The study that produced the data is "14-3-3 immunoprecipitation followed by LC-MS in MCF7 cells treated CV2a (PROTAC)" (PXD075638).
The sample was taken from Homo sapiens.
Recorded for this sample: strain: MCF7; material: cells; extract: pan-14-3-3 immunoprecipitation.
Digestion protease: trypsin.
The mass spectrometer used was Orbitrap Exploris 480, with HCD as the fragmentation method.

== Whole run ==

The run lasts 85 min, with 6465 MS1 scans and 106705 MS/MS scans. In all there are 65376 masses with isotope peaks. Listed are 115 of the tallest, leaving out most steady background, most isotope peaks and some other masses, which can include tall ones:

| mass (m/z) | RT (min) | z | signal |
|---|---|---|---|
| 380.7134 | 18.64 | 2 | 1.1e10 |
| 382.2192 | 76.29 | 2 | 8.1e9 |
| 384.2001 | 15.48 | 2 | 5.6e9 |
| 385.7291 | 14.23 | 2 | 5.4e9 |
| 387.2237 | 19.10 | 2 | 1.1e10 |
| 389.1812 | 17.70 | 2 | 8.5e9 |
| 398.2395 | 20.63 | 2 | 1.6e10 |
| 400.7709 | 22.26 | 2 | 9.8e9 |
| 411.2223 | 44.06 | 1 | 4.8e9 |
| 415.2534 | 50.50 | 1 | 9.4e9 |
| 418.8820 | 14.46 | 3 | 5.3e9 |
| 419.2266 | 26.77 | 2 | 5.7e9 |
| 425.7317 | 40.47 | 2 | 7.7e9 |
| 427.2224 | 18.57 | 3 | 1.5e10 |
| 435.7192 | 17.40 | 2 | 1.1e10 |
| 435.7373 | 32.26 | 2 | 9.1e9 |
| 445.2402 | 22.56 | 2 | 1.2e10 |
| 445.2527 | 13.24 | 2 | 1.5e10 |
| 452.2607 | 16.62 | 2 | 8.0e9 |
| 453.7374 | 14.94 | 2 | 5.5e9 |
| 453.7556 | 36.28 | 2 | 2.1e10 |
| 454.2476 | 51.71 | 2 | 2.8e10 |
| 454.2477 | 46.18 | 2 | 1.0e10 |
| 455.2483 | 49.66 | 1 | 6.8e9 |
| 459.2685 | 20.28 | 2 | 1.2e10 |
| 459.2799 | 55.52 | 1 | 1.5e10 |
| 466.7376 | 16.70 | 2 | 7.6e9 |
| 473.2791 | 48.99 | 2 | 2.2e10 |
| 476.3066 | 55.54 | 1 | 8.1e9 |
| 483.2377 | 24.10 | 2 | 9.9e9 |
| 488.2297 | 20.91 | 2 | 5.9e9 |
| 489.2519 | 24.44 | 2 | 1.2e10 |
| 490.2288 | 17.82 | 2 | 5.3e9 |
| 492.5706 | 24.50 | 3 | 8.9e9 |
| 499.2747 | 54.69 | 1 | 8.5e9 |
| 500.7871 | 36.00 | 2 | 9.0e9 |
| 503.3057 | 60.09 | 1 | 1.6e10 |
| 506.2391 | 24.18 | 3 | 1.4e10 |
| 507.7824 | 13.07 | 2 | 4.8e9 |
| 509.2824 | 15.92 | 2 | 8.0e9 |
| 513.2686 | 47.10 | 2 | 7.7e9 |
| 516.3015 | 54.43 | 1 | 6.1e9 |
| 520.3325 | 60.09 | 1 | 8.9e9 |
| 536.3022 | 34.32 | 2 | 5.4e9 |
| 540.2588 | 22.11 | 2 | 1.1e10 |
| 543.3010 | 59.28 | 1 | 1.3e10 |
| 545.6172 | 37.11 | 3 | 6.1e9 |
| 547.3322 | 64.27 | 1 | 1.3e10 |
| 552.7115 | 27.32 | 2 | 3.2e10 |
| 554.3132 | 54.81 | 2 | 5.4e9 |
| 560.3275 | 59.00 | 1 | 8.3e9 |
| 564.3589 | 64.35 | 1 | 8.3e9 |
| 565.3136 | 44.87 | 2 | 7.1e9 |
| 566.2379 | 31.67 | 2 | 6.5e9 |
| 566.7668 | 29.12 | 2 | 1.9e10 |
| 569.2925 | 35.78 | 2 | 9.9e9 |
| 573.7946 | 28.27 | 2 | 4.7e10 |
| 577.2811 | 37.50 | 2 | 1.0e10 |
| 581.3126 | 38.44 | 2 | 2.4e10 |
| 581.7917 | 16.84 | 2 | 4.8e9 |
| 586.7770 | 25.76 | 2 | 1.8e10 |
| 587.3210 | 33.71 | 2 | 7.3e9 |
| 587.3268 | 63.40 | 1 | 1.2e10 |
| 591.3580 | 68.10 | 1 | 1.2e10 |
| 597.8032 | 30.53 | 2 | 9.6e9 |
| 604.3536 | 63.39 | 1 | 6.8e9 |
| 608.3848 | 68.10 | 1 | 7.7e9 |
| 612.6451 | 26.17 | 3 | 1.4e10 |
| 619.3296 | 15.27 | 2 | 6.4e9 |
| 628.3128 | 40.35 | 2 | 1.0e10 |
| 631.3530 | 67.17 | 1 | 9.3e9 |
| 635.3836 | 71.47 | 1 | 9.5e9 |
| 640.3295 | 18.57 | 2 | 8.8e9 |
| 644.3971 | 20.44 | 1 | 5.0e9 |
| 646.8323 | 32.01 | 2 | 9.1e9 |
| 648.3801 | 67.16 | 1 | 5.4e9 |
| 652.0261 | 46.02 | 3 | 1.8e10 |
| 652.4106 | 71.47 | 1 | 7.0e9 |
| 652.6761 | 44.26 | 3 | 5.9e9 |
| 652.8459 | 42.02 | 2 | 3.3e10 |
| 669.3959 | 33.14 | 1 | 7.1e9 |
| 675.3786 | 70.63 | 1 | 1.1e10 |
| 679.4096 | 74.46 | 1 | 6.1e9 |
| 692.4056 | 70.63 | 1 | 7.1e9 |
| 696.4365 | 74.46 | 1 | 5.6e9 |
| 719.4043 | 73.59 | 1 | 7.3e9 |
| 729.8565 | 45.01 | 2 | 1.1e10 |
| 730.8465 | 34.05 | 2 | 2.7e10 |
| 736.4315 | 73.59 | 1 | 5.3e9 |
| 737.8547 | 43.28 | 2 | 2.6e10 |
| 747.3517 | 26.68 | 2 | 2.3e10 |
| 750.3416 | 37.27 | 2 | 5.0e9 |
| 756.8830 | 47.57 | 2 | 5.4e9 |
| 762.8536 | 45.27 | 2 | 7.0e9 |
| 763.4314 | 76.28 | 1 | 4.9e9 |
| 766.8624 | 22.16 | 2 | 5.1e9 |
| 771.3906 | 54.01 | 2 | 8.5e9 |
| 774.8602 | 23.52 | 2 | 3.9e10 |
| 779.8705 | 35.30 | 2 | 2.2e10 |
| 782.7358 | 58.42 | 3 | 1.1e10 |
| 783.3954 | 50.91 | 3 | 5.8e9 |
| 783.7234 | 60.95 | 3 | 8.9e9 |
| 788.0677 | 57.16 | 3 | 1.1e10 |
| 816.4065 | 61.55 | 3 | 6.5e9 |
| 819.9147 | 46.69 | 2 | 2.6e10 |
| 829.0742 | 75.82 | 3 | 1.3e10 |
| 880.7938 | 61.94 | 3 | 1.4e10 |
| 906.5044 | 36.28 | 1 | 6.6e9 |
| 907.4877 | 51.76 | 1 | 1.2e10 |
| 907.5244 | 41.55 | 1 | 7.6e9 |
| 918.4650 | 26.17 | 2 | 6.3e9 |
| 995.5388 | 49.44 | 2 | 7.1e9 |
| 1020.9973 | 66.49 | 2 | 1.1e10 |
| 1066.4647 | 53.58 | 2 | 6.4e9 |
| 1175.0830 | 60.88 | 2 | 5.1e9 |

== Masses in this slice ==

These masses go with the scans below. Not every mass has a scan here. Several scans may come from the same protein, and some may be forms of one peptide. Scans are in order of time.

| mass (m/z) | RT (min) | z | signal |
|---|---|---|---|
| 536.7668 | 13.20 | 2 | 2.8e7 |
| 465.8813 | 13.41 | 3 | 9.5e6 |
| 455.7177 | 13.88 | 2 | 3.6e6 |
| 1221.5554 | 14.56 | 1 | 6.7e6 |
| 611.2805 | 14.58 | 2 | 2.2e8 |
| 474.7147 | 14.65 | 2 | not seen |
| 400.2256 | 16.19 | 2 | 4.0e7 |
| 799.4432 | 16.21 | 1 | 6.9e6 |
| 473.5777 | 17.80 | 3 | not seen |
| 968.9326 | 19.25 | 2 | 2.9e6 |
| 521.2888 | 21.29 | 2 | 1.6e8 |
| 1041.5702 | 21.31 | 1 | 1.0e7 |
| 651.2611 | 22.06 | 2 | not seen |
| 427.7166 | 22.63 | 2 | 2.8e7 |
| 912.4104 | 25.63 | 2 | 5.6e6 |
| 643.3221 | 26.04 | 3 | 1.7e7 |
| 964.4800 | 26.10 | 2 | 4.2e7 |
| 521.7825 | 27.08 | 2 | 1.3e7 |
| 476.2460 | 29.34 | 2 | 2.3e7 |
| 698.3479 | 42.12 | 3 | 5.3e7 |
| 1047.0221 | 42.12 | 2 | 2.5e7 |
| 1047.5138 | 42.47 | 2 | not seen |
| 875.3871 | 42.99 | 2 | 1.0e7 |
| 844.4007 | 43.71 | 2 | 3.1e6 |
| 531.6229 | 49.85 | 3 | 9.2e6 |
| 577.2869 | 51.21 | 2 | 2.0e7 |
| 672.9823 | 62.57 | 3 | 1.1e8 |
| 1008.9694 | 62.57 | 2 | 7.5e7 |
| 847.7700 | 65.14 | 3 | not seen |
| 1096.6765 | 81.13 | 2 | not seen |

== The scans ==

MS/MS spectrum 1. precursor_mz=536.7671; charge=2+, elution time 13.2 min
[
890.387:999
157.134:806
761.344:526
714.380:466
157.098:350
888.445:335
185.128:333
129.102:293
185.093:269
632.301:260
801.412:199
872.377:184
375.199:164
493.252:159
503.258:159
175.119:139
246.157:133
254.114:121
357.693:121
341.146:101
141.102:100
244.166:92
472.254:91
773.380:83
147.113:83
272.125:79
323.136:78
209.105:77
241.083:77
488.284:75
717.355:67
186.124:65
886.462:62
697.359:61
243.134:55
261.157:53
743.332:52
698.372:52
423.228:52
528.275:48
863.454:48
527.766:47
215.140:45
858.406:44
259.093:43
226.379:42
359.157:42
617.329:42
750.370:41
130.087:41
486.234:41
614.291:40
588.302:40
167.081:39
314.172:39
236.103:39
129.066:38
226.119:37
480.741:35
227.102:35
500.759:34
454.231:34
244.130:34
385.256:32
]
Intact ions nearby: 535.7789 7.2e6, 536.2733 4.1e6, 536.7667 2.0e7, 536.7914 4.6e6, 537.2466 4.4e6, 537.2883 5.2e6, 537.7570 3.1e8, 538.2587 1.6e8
Candidate: SPSSPELNNK
Reliability: near certain
From: Serine/arginine repetitive matrix protein 2 (SRRM2, Q9UQ35)
Peak assignments: 147.113 y1; 261.157 y2; 375.199 y3; 488.284 y4; 617.329 y5; 714.380 y6; 357.693 y6^2; 801.412 y7; 888.445 y8; 493.252 y9^2; 185.093 b2; 272.125 b3; 359.157 b4; 129.102 y1-H2O; 130.087 y1-NH3; 697.359 y6-NH3; 167.081 b2-H2O; 254.114 b3-H2O; 341.146 b4-H2O; 157.098 a2; 244.130 a3; 527.766 prec-H2O^2; 454.231 int(PELN)
Looks chimeric with: ALEEEQEAR (2+), giving 175.119 y1; 185.128 b2; 246.157 y2; 314.172 b3; 503.258 y4; 632.301 y5; 761.344 y6; 890.387 y7

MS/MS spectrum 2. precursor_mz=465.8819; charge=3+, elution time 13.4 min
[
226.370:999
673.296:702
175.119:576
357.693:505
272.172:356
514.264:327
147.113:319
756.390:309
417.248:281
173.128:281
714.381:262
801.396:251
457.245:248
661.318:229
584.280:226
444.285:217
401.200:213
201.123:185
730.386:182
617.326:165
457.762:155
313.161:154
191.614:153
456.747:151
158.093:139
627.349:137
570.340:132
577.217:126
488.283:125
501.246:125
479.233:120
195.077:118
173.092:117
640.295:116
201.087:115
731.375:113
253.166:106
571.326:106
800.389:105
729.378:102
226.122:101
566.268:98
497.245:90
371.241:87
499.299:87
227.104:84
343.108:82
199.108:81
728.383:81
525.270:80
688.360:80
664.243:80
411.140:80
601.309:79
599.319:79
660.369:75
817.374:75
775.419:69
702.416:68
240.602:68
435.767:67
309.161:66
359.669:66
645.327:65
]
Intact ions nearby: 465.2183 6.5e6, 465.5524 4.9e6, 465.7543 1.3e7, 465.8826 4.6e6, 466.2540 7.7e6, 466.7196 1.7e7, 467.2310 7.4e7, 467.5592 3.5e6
Compared with scan 1, this peptide measures about 323.10 Da heavier. Shared peaks include that scan's y1, y4, y5, y6 and y6^2.
Candidate: SRS[+79.9663]PSSPELNNK
Reliability: likely
Alternative assignments: S[+79.9663]RSPSSPELNNK, long shot
From: Serine/arginine repetitive matrix protein 2 (SRRM2, Q9UQ35)
Peak assignments under the best match: 147.113 y1; 488.283 y4; 617.326 y5; 714.381 y6; 357.693 y6^2; 411.140 b3; 599.319 y5-H2O; 313.161 b3-H3PO4; 497.245 b5-H3PO4; 577.217 b5-H2O; 584.280 b6-H3PO4; 664.243 b6-H2O

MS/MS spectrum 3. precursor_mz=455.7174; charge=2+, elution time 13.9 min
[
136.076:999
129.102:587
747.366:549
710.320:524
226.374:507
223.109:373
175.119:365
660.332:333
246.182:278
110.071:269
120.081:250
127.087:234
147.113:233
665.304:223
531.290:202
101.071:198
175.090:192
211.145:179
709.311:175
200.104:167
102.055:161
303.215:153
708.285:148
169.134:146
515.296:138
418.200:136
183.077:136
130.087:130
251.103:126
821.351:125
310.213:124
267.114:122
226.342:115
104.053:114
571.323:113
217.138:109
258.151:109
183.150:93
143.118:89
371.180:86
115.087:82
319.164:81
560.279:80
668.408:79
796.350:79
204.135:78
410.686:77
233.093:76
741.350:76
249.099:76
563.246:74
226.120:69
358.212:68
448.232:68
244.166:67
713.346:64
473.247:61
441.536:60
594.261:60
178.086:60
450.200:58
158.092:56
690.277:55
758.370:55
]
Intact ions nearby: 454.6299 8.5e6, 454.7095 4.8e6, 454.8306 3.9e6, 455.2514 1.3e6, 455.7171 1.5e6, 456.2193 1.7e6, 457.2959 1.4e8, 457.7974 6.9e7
Candidate: YSEIQDR
Reliability: near certain
From: Isoform 2 of Microtubule-actin cross-linking factor 1, isoforms 1/2/3/4/5 (MACF1, Q9UPN3-2) (or a close relative)
Peak assignments: 175.119 y1; 531.290 y4; 660.332 y5; 747.366 y6; 251.103 b2; 158.092 y1-NH3; 233.093 b2-H2O; 223.109 a2; 101.071 immonium Q; 102.055 immonium E; 136.076 immonium Y

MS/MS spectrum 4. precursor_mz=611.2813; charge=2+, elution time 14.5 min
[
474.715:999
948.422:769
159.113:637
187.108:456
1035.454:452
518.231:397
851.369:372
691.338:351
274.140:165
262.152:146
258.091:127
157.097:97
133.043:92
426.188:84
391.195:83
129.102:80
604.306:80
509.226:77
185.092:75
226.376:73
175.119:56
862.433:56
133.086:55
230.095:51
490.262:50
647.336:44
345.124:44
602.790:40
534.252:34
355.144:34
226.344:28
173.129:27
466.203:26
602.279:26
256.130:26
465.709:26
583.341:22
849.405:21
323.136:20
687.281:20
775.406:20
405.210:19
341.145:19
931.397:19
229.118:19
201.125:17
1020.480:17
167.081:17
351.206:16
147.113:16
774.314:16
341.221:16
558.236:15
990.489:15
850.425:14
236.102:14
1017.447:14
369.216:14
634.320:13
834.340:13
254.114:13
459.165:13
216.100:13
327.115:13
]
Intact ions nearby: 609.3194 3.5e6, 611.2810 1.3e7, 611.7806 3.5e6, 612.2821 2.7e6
Candidate: SVSPC[+57.0215]SNVESR
Reliability: near certain
From: Serine/arginine repetitive matrix protein 2 (SRRM2, Q9UQ35)
Peak assignments: 175.119 y1; 262.152 y2; 391.195 y3; 490.262 y4; 604.306 y5; 691.338 y6; 851.369 y7; 426.188 y7^2; 948.422 y8; 474.715 y8^2; 1035.454 y9; 518.231 y9^2; 187.108 b2; 274.140 b3; 834.340 y7-NH3; 931.397 y8-NH3; 465.709 y8-H2O^2; 466.203 y8-NH3^2; 1017.447 y9-H2O; 509.226 y9-H2O^2; 256.130 b3-H2O; 159.113 a2; 602.279 prec-H2O^2; 157.097 int(SP-CO); 167.081 int(SP-H2O); 185.092 int(SP); 201.125 int(VE-CO); 229.118 int(VE); 230.095 int(PC[+57.0215]-CO); 258.091 int(PC[+57.0215]); 327.115 int(SPC[+57.0215]-H2O); 345.124 int(SPC[+57.0215]); 459.165 int(PC[+57.0215]SN); 558.236 int(PC[+57.0215]SNV); 687.281 int(PC[+57.0215]SNVE); 133.043 immonium C(cam)
Looks chimeric with: ETQSQLETER (2+), giving 405.210 y3; 534.252 y4; 647.336 y5; 862.433 y7; 990.489 y8

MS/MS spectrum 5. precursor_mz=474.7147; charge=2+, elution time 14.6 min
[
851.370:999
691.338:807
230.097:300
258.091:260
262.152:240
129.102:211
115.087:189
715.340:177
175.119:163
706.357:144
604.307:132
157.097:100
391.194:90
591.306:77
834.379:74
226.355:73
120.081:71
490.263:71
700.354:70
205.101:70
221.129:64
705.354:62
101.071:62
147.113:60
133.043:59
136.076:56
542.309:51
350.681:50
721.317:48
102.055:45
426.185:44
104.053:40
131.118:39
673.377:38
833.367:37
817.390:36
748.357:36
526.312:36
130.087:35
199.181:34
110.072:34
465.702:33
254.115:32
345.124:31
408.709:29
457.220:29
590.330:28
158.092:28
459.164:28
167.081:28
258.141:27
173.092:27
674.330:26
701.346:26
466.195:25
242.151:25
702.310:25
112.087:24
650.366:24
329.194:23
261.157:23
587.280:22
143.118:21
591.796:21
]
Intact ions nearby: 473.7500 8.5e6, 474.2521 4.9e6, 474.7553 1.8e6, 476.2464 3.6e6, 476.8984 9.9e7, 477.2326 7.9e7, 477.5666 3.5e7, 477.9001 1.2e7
Compared with scan 4, this peptide measures about 273.13 Da lighter. Recurring here: scan 4's y1, y2, y3, y4, y5, y6, y7 and y7^2.
Candidate: PC[+57.0215]SNVESR
Reliability: near certain
From: Serine/arginine repetitive matrix protein 2 (SRRM2, Q9UQ35)
Peak assignments: 175.119 y1; 262.152 y2; 391.194 y3; 490.263 y4; 604.307 y5; 691.338 y6; 851.370 y7; 426.185 y7^2; 258.091 b2; 345.124 b3; 459.164 b4; 158.092 y1-NH3; 587.280 y5-NH3; 833.367 y7-H2O; 230.097 a2; 102.055 immonium E; 112.087 immonium R-NH3; 133.043 immonium C(cam)

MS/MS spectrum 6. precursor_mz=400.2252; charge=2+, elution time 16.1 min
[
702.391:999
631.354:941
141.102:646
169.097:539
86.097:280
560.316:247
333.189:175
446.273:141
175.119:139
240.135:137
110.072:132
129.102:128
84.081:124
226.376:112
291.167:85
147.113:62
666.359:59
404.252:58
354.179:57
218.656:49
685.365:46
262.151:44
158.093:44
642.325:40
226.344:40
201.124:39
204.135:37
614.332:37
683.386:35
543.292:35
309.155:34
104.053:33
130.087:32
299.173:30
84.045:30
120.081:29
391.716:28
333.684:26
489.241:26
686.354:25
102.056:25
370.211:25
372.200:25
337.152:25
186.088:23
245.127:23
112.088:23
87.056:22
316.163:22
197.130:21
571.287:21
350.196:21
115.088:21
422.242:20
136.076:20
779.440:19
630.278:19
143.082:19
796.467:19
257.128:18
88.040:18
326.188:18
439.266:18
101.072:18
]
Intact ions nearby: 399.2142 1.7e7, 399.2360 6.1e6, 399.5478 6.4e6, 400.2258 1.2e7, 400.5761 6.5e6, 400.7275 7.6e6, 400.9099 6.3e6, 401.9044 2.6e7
Candidate: PAANLASR
Reliability: near certain
From: Serine/arginine repetitive matrix protein 2 (SRRM2, Q9UQ35)
Peak assignments: 175.119 y1; 262.151 y2; 333.189 y3; 446.273 y4; 560.316 y5; 631.354 y6; 702.391 y7; 169.097 b2; 240.135 b3; 354.179 b4; 158.093 y1-NH3; 245.127 y2-NH3; 316.163 y3-NH3; 543.292 y5-NH3; 614.332 y6-NH3; 685.365 y7-NH3; 337.152 b4-NH3; 141.102 a2; 391.716 prec-NH3^2; 115.088 int(AA-CO); 143.082 int(AA); 186.088 int(AN); 299.173 int(ANL); 370.211 int(AANL); 86.097 immonium L/I; 87.056 immonium N; 112.088 immonium R-NH3

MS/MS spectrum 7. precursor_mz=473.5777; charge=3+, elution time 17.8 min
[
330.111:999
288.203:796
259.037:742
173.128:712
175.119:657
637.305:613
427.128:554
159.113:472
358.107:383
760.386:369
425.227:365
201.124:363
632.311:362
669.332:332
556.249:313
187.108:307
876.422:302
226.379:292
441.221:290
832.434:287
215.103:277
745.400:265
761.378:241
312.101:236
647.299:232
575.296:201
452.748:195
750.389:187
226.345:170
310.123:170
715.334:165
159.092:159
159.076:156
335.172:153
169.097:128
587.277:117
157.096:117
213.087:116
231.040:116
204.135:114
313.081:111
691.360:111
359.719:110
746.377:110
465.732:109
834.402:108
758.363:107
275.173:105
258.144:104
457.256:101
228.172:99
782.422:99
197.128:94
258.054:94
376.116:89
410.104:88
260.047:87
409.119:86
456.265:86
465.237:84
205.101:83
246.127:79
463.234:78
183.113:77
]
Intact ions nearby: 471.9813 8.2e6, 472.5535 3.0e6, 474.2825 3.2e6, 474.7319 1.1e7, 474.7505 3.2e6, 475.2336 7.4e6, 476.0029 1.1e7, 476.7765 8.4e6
Candidate: [+57.0215]-RPNPDILDHER
Reliability: toss-up
From: Serine/arginine repetitive matrix protein 2 (SRRM2, Q9UQ35), if the peptide is right
Peak assignments: 175.119 y1; 441.221 y3; 556.249 y4; 669.332 y5; 335.172 y5^2; 782.422 y6; 425.227 b3; 637.305 b5; 750.389 b6

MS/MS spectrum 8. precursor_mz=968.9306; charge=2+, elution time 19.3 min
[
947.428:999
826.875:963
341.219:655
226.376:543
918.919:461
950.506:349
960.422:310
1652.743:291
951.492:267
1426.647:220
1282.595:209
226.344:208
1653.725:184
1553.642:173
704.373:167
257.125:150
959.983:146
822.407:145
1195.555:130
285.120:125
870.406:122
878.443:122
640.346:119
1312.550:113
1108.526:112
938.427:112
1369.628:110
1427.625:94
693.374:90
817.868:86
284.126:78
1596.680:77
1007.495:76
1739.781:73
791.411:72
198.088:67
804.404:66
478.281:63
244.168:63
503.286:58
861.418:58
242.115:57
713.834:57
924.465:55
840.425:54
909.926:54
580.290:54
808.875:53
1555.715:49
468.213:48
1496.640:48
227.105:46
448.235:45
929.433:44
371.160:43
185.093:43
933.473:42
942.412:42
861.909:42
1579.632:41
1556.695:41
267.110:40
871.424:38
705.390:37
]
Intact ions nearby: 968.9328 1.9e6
Candidate: [+43.0058]-GPSPEGSSSTESSPEHPPK
Reliability: likely
From: Serine/arginine repetitive matrix protein 2 (SRRM2, Q9UQ35), if the peptide is right
Peak assignments: 244.168 y2; 341.219 y3; 478.281 y4; 704.373 y6; 791.411 y7; 878.443 y8; 1007.495 y9; 1108.526 y10; 1195.555 y11; 1282.595 y12; 1369.628 y13; 1426.647 y14; 713.834 y14^2; 1555.715 y15; 1652.743 y16; 826.875 y16^2; 1739.781 y17; 870.406 y17^2; 918.919 y18^2; 198.088 b2; 285.120 b3; 861.418 y8-NH3; 817.868 y16-H2O^2; 909.926 y18-H2O^2; 267.110 b3-H2O; 1312.550 b14-H2O; 257.125 a3; 960.422 prec-NH3^2; 185.093 int(PS); 227.105 int(PE); 284.126 int(PEG); 371.160 int(SPEG); 468.213 int(PSPEG)

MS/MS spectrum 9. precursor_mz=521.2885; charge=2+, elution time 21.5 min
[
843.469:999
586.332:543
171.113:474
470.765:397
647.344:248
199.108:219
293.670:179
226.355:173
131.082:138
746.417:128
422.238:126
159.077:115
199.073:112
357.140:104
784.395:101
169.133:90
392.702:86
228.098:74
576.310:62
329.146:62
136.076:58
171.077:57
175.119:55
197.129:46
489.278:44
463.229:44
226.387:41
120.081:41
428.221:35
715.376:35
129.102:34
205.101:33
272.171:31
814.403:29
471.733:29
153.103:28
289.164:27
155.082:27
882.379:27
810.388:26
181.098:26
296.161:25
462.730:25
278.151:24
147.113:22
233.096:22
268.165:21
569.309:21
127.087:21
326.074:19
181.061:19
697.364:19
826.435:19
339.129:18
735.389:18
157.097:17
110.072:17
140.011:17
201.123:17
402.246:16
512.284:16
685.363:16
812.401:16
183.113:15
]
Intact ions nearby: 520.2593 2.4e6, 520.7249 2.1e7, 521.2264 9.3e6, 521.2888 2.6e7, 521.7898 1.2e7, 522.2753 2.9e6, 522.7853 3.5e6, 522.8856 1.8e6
Candidate: TPPVALNSSR
Reliability: near certain
From: Serine/arginine repetitive matrix protein 2 (SRRM2, Q9UQ35)
Peak assignments: 175.119 y1; 463.229 y4; 576.310 y5; 647.344 y6; 746.417 y7; 843.469 y8; 422.238 y8^2; 470.765 y9^2; 199.108 b2; 296.161 b3; 181.098 b2-H2O; 278.151 b3-H2O; 171.113 a2; 268.165 a3; 512.284 prec-H2O^2; 169.133 int(PV-CO); 197.129 int(PV)

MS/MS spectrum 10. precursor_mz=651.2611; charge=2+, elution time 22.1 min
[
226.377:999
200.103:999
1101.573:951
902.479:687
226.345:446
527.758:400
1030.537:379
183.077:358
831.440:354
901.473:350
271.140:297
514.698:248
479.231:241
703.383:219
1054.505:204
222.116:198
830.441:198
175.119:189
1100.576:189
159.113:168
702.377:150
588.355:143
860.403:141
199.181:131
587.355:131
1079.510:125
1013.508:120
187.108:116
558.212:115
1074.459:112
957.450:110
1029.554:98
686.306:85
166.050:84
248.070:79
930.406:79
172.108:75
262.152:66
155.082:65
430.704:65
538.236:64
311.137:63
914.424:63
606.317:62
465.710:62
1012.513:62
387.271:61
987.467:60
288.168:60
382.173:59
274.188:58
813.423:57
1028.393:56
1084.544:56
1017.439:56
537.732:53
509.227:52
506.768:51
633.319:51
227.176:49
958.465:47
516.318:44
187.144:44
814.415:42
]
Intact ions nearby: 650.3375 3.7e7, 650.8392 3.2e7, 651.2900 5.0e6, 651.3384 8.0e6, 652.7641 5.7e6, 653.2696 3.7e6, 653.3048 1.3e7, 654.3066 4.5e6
Candidate: SVSPC[+57.0215]S[+79.9663]NVESR
Reliability: toss-up
From: Serine/arginine repetitive matrix protein 2 (SRRM2, Q9UQ35), if the peptide is right
Peak assignments: 175.119 y1; 262.152 y2; 1028.393 y8; 514.698 y8^2; 558.212 y9^2; 187.108 b2; 930.406 y8-H3PO4; 465.710 y8-H3PO4^2; 1017.439 y9-H3PO4; 509.227 y9-H3PO4^2; 159.113 a2

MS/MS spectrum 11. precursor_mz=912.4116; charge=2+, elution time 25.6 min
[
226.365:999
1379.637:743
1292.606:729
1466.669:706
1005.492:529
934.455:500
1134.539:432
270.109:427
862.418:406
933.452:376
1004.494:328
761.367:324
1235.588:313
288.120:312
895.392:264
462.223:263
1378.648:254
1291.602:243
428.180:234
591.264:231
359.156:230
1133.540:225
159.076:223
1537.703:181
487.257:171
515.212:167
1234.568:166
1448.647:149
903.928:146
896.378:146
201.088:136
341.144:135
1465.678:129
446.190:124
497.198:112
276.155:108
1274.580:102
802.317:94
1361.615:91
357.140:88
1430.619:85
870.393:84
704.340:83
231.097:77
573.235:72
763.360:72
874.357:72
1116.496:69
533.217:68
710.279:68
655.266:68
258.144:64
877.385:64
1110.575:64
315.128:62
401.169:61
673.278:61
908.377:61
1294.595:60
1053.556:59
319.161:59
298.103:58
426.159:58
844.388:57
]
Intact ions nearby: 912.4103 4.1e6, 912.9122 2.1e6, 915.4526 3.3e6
Candidate: GTEASSGTEAATGLEGEEK
Reliability: near certain
From: pre-rRNA 2'-O-ribose RNA methyltransferase FTSJ3 (FTSJ3, Q8IY81)
Peak assignments: 276.155 y2; 462.223 y4; 591.264 y5; 704.340 y6; 761.367 y7; 862.418 y8; 933.452 y9; 1004.494 y10; 1133.540 y11; 1234.568 y12; 1291.602 y13; 1378.648 y14; 1465.678 y15; 159.076 b2; 288.120 b3; 359.156 b4; 446.190 b5; 533.217 b6; 258.144 y2-H2O; 1116.496 y11-NH3; 1274.580 y13-NH3; 1361.615 y14-NH3; 1448.647 y15-NH3; 270.109 b3-H2O; 341.144 b4-H2O; 428.180 b5-H2O; 515.212 b6-H2O; 673.278 b8-H2O; 802.317 b9-H2O; 201.088 int(EA); 231.097 int(TE)

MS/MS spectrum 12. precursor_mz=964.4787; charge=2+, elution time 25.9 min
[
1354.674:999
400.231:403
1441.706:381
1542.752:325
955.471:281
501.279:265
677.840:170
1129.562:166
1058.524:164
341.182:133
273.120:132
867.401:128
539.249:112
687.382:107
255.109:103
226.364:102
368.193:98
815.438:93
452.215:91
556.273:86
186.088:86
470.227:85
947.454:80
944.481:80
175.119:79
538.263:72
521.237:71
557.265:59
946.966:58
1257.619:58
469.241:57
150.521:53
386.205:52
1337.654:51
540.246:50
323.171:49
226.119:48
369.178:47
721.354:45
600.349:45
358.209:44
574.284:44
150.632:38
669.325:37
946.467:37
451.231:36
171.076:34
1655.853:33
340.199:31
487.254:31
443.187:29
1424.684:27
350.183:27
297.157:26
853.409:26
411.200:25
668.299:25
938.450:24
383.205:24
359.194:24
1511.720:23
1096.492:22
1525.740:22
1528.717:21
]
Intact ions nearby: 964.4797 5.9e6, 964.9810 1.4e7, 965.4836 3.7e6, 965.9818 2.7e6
Candidate: QGSITSPQANEQSVTPQR
Reliability: near certain
From: Serine/arginine repetitive matrix protein 2 (SRRM2, Q9UQ35)
Peak assignments: 175.119 y1; 400.231 y3; 501.279 y4; 600.349 y5; 687.382 y6; 815.438 y7; 944.481 y8; 1058.524 y9; 1129.562 y10; 1257.619 y11; 1354.674 y12; 677.840 y12^2; 1441.706 y13; 721.354 y13^2; 1542.752 y14; 186.088 b2; 273.120 b3; 386.205 b4; 487.254 b5; 574.284 b6; 1528.717 b15; 383.205 y3-NH3; 1337.654 y12-NH3; 669.325 y12-NH3^2; 1424.684 y13-NH3; 1525.740 y14-NH3; 255.109 b3-H2O; 368.193 b4-H2O; 369.178 b4-NH3; 469.241 b5-H2O; 470.227 b5-NH3; 556.273 b6-H2O; 853.409 b9-NH3; 1096.492 b11-NH3; 358.209 a4; 955.471 prec-H2O^2; 226.119 int(PQ); 297.157 int(PQA); 359.194 int(GSIT); 411.200 int(PQAN); 443.187 int(QANE); 540.246 int(PQANE); 668.299 int(PQANEQ)

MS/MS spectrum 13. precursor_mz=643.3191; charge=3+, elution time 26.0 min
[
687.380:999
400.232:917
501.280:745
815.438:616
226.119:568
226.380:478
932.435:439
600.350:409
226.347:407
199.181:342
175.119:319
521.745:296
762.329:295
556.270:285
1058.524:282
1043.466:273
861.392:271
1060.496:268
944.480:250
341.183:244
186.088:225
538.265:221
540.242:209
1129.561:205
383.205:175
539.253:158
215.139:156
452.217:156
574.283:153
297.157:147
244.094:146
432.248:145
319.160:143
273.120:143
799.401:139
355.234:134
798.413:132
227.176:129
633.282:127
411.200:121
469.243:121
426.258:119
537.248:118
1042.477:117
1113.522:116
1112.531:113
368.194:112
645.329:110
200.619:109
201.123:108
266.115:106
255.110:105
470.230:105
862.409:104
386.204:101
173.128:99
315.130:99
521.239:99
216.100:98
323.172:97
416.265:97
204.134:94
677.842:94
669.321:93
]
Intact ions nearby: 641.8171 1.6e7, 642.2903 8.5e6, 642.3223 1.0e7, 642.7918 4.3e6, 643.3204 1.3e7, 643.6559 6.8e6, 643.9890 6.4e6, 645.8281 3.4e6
Same neutral mass as scan 12, in a different charge state and at about the same time. Recurring here: that scan's y4, y5, y6, y7, y8, y9, y10 and y12^2.
Candidate: QGSITSPQANEQSVTPQR
Reliability: near certain
From: Serine/arginine repetitive matrix protein 2 (SRRM2, Q9UQ35)
Peak assignments: 175.119 y1; 400.232 y3; 200.619 y3^2; 501.280 y4; 600.350 y5; 687.380 y6; 815.438 y7; 944.480 y8; 1058.524 y9; 1129.561 y10; 677.842 y12^2; 186.088 b2; 273.120 b3; 386.204 b4; 574.283 b6; 799.401 b8; 1113.522 b11; 383.205 y3-NH3; 798.413 y7-NH3; 1112.531 y10-NH3; 669.321 y12-NH3^2; 255.110 b3-H2O; 368.194 b4-H2O; 469.243 b5-H2O; 470.230 b5-NH3; 556.270 b6-H2O; 173.128 int(SI-CO); 201.123 int(SI); 215.139 int(IT); 216.100 int(QS); 226.119 int(PQ); 244.094 int(NE); 297.157 int(PQA); 315.130 int(ANE); 411.200 int(PQAN); 540.242 int(PQANE)

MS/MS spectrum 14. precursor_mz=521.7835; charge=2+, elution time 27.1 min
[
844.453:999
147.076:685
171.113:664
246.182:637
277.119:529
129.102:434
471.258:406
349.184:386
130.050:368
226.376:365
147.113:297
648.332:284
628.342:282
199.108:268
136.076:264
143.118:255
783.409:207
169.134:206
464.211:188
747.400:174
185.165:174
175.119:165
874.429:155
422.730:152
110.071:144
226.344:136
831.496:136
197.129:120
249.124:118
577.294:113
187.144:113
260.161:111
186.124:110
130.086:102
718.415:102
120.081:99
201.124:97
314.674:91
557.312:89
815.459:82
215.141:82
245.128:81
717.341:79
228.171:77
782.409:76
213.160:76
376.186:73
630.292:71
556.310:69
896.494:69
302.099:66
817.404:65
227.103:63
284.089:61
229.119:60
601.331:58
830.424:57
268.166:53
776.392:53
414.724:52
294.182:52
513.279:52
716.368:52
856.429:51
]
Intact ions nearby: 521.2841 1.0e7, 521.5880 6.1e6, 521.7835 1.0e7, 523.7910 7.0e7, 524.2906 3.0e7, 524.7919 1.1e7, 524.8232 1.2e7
Against scan 9, this peptide measures about 0.99 Da heavier. Shared peaks include scan 9's b2 and y1. Shifted by that mass: that scan's y4 to 464.211, y5 to 577.294, y6 to 648.332, y7 to 747.400, y8 to 844.453.
Candidate: TPPVALN[+0.9840]SSR
Reliability: near certain
From: Serine/arginine repetitive matrix protein 2 (SRRM2, Q9UQ35)
Peak assignments: 175.119 y1; 349.184 y3; 464.211 y4; 577.294 y5; 648.332 y6; 747.400 y7; 844.453 y8; 422.730 y8^2; 471.258 y9^2; 199.108 b2; 245.128 y2-NH3; 171.113 a2; 268.166 a3; 294.182 int(PPV)

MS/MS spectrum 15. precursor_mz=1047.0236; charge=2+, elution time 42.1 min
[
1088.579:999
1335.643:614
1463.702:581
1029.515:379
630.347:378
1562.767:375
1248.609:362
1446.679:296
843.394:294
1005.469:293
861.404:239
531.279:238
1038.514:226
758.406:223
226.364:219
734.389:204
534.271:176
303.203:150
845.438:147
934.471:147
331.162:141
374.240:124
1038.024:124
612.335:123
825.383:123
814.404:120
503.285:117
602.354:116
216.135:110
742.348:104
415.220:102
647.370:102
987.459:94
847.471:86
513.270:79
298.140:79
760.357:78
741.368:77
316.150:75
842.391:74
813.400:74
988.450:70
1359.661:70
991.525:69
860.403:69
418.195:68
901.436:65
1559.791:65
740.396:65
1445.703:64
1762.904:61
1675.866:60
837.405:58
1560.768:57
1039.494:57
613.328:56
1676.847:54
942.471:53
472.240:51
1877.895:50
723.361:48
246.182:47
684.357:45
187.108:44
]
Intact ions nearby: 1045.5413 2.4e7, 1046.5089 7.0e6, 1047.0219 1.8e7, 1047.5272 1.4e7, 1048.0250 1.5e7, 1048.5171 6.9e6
Candidate: SKDSLVQSC[+57.0215]PGSLSLC[+57.0215]AGVK
Reliability: near certain
From: Serine/arginine repetitive matrix protein 2 (SRRM2, Q9UQ35)
Peak assignments: 246.182 y2; 303.203 y3; 374.240 y4; 534.271 y5; 734.389 y7; 847.471 y8; 991.525 y10; 1088.579 y11; 1248.609 y12; 1335.643 y13; 1463.702 y14; 1562.767 y15; 1675.866 y16; 216.135 b2; 331.162 b3; 418.195 b4; 531.279 b5; 630.347 b6; 758.406 b7; 845.438 b8; 1005.469 b9; 1359.661 b13; 1446.679 b14; 860.403 b16^2; 1445.703 y14-H2O; 513.270 b5-H2O; 612.335 b6-H2O; 740.396 b7-H2O; 987.459 b9-H2O; 988.450 b9-NH3; 503.285 a5; 602.354 a6; 1038.024 prec-H2O^2; 1038.514 prec-NH3^2; 298.140 int(DSL-H2O); 316.150 int(DSL); 415.220 int(DSLV)

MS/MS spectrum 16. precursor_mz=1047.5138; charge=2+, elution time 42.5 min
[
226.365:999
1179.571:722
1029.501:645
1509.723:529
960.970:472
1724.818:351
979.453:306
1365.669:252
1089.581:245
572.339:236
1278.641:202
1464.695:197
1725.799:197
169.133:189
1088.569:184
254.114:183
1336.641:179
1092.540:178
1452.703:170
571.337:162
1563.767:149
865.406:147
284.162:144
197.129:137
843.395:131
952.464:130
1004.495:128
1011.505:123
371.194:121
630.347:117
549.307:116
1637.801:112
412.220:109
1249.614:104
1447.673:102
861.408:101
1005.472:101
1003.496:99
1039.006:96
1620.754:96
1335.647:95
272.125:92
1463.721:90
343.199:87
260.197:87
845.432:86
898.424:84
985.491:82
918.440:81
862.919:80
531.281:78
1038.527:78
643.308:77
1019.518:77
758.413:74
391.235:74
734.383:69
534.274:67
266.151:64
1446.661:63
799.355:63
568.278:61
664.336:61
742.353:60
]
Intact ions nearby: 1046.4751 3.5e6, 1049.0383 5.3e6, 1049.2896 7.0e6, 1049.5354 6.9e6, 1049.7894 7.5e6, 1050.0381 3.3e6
Candidate: no peptide assigned

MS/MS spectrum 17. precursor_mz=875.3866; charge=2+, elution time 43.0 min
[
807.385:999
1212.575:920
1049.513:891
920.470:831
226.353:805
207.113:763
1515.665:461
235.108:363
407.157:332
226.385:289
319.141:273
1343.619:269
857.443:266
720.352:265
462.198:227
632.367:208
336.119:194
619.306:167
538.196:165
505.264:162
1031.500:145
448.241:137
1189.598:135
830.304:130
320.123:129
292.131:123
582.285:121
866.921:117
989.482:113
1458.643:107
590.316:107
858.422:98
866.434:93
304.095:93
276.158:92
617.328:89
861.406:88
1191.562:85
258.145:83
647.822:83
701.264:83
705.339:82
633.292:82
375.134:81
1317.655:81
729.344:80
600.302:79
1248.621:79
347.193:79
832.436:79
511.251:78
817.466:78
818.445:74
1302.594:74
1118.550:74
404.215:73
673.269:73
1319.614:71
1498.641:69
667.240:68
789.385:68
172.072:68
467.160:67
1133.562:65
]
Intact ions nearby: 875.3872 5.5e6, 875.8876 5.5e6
Candidate: AYGDMYELSTNTQEK
Reliability: near certain
From: Regulator of microtubule dynamics protein 2 (RMDN2, Q96LZ7)
Peak assignments: 276.158 y2; 404.215 y3; 505.264 y4; 619.306 y5; 720.352 y6; 807.385 y7; 920.470 y8; 1049.513 y9; 1212.575 y10; 1343.619 y11; 1458.643 y12; 1515.665 y13; 235.108 b2; 292.131 b3; 407.157 b4; 538.196 b5; 701.264 b6; 830.304 b7; 258.145 y2-H2O; 1031.500 y9-H2O; 1498.641 y13-NH3; 207.113 a2; 673.269 a6; 304.095 int(GDM); 336.119 int(YGD); 467.160 int(YGDM)

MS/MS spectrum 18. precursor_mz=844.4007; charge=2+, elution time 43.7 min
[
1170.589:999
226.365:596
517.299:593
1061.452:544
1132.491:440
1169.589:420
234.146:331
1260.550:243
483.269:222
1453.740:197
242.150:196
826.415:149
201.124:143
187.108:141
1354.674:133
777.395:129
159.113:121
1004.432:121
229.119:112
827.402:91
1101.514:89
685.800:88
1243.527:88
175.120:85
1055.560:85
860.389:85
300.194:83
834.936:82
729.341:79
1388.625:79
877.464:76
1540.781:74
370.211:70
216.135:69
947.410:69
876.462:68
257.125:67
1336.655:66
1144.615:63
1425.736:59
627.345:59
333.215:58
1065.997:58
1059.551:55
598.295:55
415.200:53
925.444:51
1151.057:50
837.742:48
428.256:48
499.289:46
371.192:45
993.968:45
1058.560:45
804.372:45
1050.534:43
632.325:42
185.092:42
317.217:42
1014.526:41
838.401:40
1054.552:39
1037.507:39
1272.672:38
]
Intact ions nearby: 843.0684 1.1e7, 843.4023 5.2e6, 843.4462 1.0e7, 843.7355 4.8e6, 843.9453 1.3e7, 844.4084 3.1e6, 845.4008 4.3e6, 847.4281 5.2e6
Candidate: SVLQQAGGSMMDGPGPR
Reliability: near certain
From: Serine/arginine repetitive matrix protein 2 (SRRM2, Q9UQ35)
Peak assignments: 175.120 y1; 483.269 y5; 598.295 y6; 729.341 y7; 947.410 y9; 1004.432 y10; 1061.452 y11; 1132.491 y12; 1260.550 y13; 187.108 b2; 300.194 b3; 428.256 b4; 627.345 b6; 1243.527 y13-NH3; 685.800 y14-H2O^2; 159.113 a2; 257.125 int(QAG); 370.211 int(LQQ)

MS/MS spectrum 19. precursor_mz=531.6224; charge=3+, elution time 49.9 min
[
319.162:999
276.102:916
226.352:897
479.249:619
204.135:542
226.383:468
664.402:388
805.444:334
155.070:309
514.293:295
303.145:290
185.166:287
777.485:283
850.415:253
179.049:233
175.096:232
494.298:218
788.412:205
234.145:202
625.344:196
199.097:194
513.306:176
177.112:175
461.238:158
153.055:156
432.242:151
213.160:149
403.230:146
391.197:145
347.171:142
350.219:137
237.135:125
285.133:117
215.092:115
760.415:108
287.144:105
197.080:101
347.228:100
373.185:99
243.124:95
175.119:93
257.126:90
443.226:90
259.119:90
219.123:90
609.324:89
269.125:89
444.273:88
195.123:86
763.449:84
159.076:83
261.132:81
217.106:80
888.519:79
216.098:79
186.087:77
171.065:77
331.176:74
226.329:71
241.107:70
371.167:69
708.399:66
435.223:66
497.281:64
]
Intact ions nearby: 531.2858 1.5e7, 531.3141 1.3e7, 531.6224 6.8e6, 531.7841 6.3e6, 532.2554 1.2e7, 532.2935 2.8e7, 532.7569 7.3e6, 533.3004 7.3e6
Candidate: DFLRAANPVDFLSK
Reliability: likely
From: pre-rRNA 2'-O-ribose RNA methyltransferase FTSJ3 (FTSJ3, Q8IY81), if the peptide is right
Peak assignments: 234.145 y2; 347.228 y3; 494.298 y4; 609.324 y5; 708.399 y6; 805.444 y7; 403.230 y7^2; 788.412 b7; 443.226 b8^2; 760.415 a7

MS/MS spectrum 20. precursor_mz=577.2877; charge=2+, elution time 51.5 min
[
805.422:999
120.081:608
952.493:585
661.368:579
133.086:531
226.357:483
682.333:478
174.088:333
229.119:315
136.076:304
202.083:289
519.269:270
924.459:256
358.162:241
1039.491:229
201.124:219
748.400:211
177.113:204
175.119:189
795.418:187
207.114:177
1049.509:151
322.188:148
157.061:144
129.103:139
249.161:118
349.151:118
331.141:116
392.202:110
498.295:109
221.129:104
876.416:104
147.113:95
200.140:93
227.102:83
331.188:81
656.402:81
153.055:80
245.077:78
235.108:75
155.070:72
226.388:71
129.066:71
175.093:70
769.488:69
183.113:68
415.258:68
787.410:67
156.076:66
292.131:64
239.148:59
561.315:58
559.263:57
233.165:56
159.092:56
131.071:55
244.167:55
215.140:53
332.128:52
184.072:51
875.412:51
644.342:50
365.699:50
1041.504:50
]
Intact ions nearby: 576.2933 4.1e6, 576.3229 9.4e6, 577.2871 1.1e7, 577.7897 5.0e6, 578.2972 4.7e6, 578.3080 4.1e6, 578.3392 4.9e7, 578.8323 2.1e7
Candidate: NSFGSPLEFR
Reliability: near certain
From: Serine/arginine repetitive matrix protein 2 (SRRM2, Q9UQ35)
Peak assignments: 175.119 y1; 322.188 y2; 661.368 y5; 331.188 y5^2; 748.400 y6; 805.422 y7; 952.493 y8; 202.083 b2; 349.151 b3; 644.342 y5-NH3; 365.699 y6-H2O^2; 787.410 y7-H2O; 184.072 b2-H2O; 331.141 b3-H2O; 332.128 b3-NH3; 174.088 a2; 207.114 int(SF-CO); 235.108 int(SF); 292.131 int(SFG); 120.081 immonium F

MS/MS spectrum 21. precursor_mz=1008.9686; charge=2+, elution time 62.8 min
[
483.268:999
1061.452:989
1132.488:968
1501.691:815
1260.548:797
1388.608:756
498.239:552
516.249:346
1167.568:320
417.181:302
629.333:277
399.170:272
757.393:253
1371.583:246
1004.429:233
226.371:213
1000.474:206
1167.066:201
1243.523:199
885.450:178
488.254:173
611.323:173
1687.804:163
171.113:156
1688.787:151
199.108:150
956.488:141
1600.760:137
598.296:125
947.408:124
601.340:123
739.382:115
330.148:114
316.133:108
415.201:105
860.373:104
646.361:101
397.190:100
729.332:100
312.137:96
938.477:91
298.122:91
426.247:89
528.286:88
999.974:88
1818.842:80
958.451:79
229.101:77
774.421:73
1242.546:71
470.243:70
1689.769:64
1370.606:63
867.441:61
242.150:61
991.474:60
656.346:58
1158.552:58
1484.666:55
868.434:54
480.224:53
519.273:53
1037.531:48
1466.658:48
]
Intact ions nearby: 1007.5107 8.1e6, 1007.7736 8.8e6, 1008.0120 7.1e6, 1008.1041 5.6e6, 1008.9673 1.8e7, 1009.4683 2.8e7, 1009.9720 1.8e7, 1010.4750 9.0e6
Relative to scan 18, this peptide measures about 329.14 Da heavier. The peaks in common include scan 18's y5, y6, y7, y9, y10, y11, y12 and y13. Shifted by that mass: that scan's b2 to 516.249 (b5 here), b3 to 629.333 (b6 here), b4 to 757.393 (b7 here), b6 to 956.488 (b9 here).
Candidate: TPMSVLQQAGGSMMDGPGPR
Reliability: near certain
From: Serine/arginine repetitive matrix protein 2 (SRRM2, Q9UQ35)
Peak assignments: 426.247 y4; 483.268 y5; 598.296 y6; 729.332 y7; 860.373 y8; 947.408 y9; 1004.429 y10; 1061.452 y11; 1132.488 y12; 1260.548 y13; 1388.608 y14; 1501.691 y15; 1600.760 y16; 1687.804 y17; 1818.842 y18; 958.451 y19^2; 199.108 b2; 330.148 b3; 417.181 b4; 516.249 b5; 629.333 b6; 757.393 b7; 885.450 b8; 956.488 b9; 1242.546 y13-H2O; 1243.523 y13-NH3; 1370.606 y14-H2O; 1371.583 y14-NH3; 1484.666 y15-NH3; 312.137 b3-H2O; 399.170 b4-H2O; 498.239 b5-H2O; 611.323 b6-H2O; 739.382 b7-H2O; 867.441 b8-H2O; 938.477 b9-H2O; 171.113 a2; 488.254 a5; 601.340 a6; 999.974 prec-H2O^2; 229.101 int(PM); 242.150 int(LQ); 298.122 int(PMS-H2O); 316.133 int(PMS); 415.201 int(PMSV); 528.286 int(PMSVL); 656.346 int(PMSVLQ); 1000.474 prec-H2O^2 iso1

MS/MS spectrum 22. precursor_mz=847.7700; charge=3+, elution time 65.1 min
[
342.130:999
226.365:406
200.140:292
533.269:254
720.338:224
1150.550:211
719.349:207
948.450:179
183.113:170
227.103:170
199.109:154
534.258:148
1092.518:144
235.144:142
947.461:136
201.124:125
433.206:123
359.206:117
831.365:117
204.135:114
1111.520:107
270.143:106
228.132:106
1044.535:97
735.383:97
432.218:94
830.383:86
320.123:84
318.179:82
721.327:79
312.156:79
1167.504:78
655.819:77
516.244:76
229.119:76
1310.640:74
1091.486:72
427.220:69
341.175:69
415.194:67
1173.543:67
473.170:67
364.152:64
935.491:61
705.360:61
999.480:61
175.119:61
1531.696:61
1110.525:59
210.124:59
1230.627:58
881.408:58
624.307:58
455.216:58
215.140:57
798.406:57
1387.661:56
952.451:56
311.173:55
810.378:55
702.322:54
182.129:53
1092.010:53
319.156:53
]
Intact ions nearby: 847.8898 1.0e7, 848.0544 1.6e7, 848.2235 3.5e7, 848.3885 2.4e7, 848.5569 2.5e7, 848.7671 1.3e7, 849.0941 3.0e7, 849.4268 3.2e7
Candidate: TPAALAALSLTGSGT[-18.0106]PPTAANYPSSSR
Reliability: long shot
Alternative assignments: TPAALAALSLTGS[-18.0106]GTPPTAANYPSSSR, long shot
From: Serine/arginine repetitive matrix protein 2 (SRRM2, Q9UQ35), if the peptide is right
Peak assignments under the best match: 175.119 y1; 533.269 y5; 810.378 y7; 881.408 y8; 952.451 y9; 1150.550 y11; 624.307 y12^2; 1387.661 y14; 1531.696 y16; 1044.535 y22^2; 199.109 b2; 270.143 b3; 516.244 y5-NH3

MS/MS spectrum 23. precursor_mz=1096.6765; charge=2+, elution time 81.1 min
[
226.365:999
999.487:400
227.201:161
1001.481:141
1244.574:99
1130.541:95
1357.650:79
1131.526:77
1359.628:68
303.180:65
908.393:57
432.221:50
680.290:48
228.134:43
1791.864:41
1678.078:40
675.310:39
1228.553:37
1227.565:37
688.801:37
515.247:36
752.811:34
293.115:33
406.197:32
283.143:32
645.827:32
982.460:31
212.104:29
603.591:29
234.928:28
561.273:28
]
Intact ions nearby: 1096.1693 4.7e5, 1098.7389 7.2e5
Candidate: unassigned

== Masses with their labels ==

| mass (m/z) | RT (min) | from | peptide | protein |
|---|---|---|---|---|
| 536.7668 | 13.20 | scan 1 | SPSSPELNNK | SRRM2 |
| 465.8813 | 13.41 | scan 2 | SRS[+79.9663]PSSPELNNK (site uncertain) | SRRM2 |
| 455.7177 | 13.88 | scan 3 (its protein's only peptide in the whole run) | YSEIQDR | MACF1 (or a close relative) (rests on one peptide) |
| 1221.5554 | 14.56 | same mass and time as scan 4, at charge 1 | SVSPC[+57.0215]SNVESR | SRRM2 |
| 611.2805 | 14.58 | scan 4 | SVSPC[+57.0215]SNVESR | SRRM2 |
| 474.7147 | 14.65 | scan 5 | PC[+57.0215]SNVESR | SRRM2 |
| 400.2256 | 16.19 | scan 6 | PAANLASR | SRRM2 |
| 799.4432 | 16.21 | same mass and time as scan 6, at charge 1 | PAANLASR | SRRM2 |
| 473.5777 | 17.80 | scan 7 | [+57.0215]-RPNPDILDHER (uncertain) | SRRM2, if the peptide is right |
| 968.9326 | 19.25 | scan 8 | [+43.0058]-GPSPEGSSSTESSPEHPPK (uncertain) | SRRM2, if the peptide is right |
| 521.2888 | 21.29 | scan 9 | TPPVALNSSR | SRRM2 |
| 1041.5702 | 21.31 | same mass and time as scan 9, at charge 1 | TPPVALNSSR | SRRM2 |
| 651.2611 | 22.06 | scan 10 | SVSPC[+57.0215]S[+79.9663]NVESR (only a guess) | SRRM2, if the peptide is right |
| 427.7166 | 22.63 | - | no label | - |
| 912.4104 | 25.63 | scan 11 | GTEASSGTEAATGLEGEEK | FTSJ3 |
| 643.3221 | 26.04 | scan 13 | QGSITSPQANEQSVTPQR | SRRM2 |
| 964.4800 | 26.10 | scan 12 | QGSITSPQANEQSVTPQR | SRRM2 |
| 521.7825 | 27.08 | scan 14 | TPPVALN[+0.9840]SSR | SRRM2 |
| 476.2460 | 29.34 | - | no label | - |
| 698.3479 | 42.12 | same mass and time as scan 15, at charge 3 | SKDSLVQSC[+57.0215]PGSLSLC[+57.0215]AGVK | SRRM2 |
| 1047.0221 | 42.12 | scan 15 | SKDSLVQSC[+57.0215]PGSLSLC[+57.0215]AGVK | SRRM2 |
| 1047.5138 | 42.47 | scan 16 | no label | - |
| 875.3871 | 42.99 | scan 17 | AYGDMYELSTNTQEK | RMDN2 |
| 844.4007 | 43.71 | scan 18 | SVLQQAGGSMMDGPGPR | SRRM2 |
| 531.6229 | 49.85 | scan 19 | DFLRAANPVDFLSK (uncertain) | FTSJ3, if the peptide is right |
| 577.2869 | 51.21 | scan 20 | NSFGSPLEFR | SRRM2 |
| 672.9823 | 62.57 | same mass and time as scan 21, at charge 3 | TPMSVLQQAGGSMMDGPGPR | SRRM2 |
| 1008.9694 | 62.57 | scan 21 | TPMSVLQQAGGSMMDGPGPR | SRRM2 |
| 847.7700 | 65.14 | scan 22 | TPAALAALSLTGSGT[-18.0106]PPTAANYPSSSR (only a guess) | SRRM2, if the peptide is right |
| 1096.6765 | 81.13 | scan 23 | no label | - |

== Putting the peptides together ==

- Scans 1, 2, 4, 5, 6, 9, 12, 13, 14, 15, 18, 20 and 21: 11 peptides of Serine/arginine repetitive matrix protein 2 (SRRM2, Q9UQ35). These scans cover residues 852-869, 952-962, 1021-1040, 1325-1334, 1497-1508, 2104-2113, 2144-2163 and 2224-2231 of its 2752 residues. Scans 7, 8, 10 and 22 may belong here too.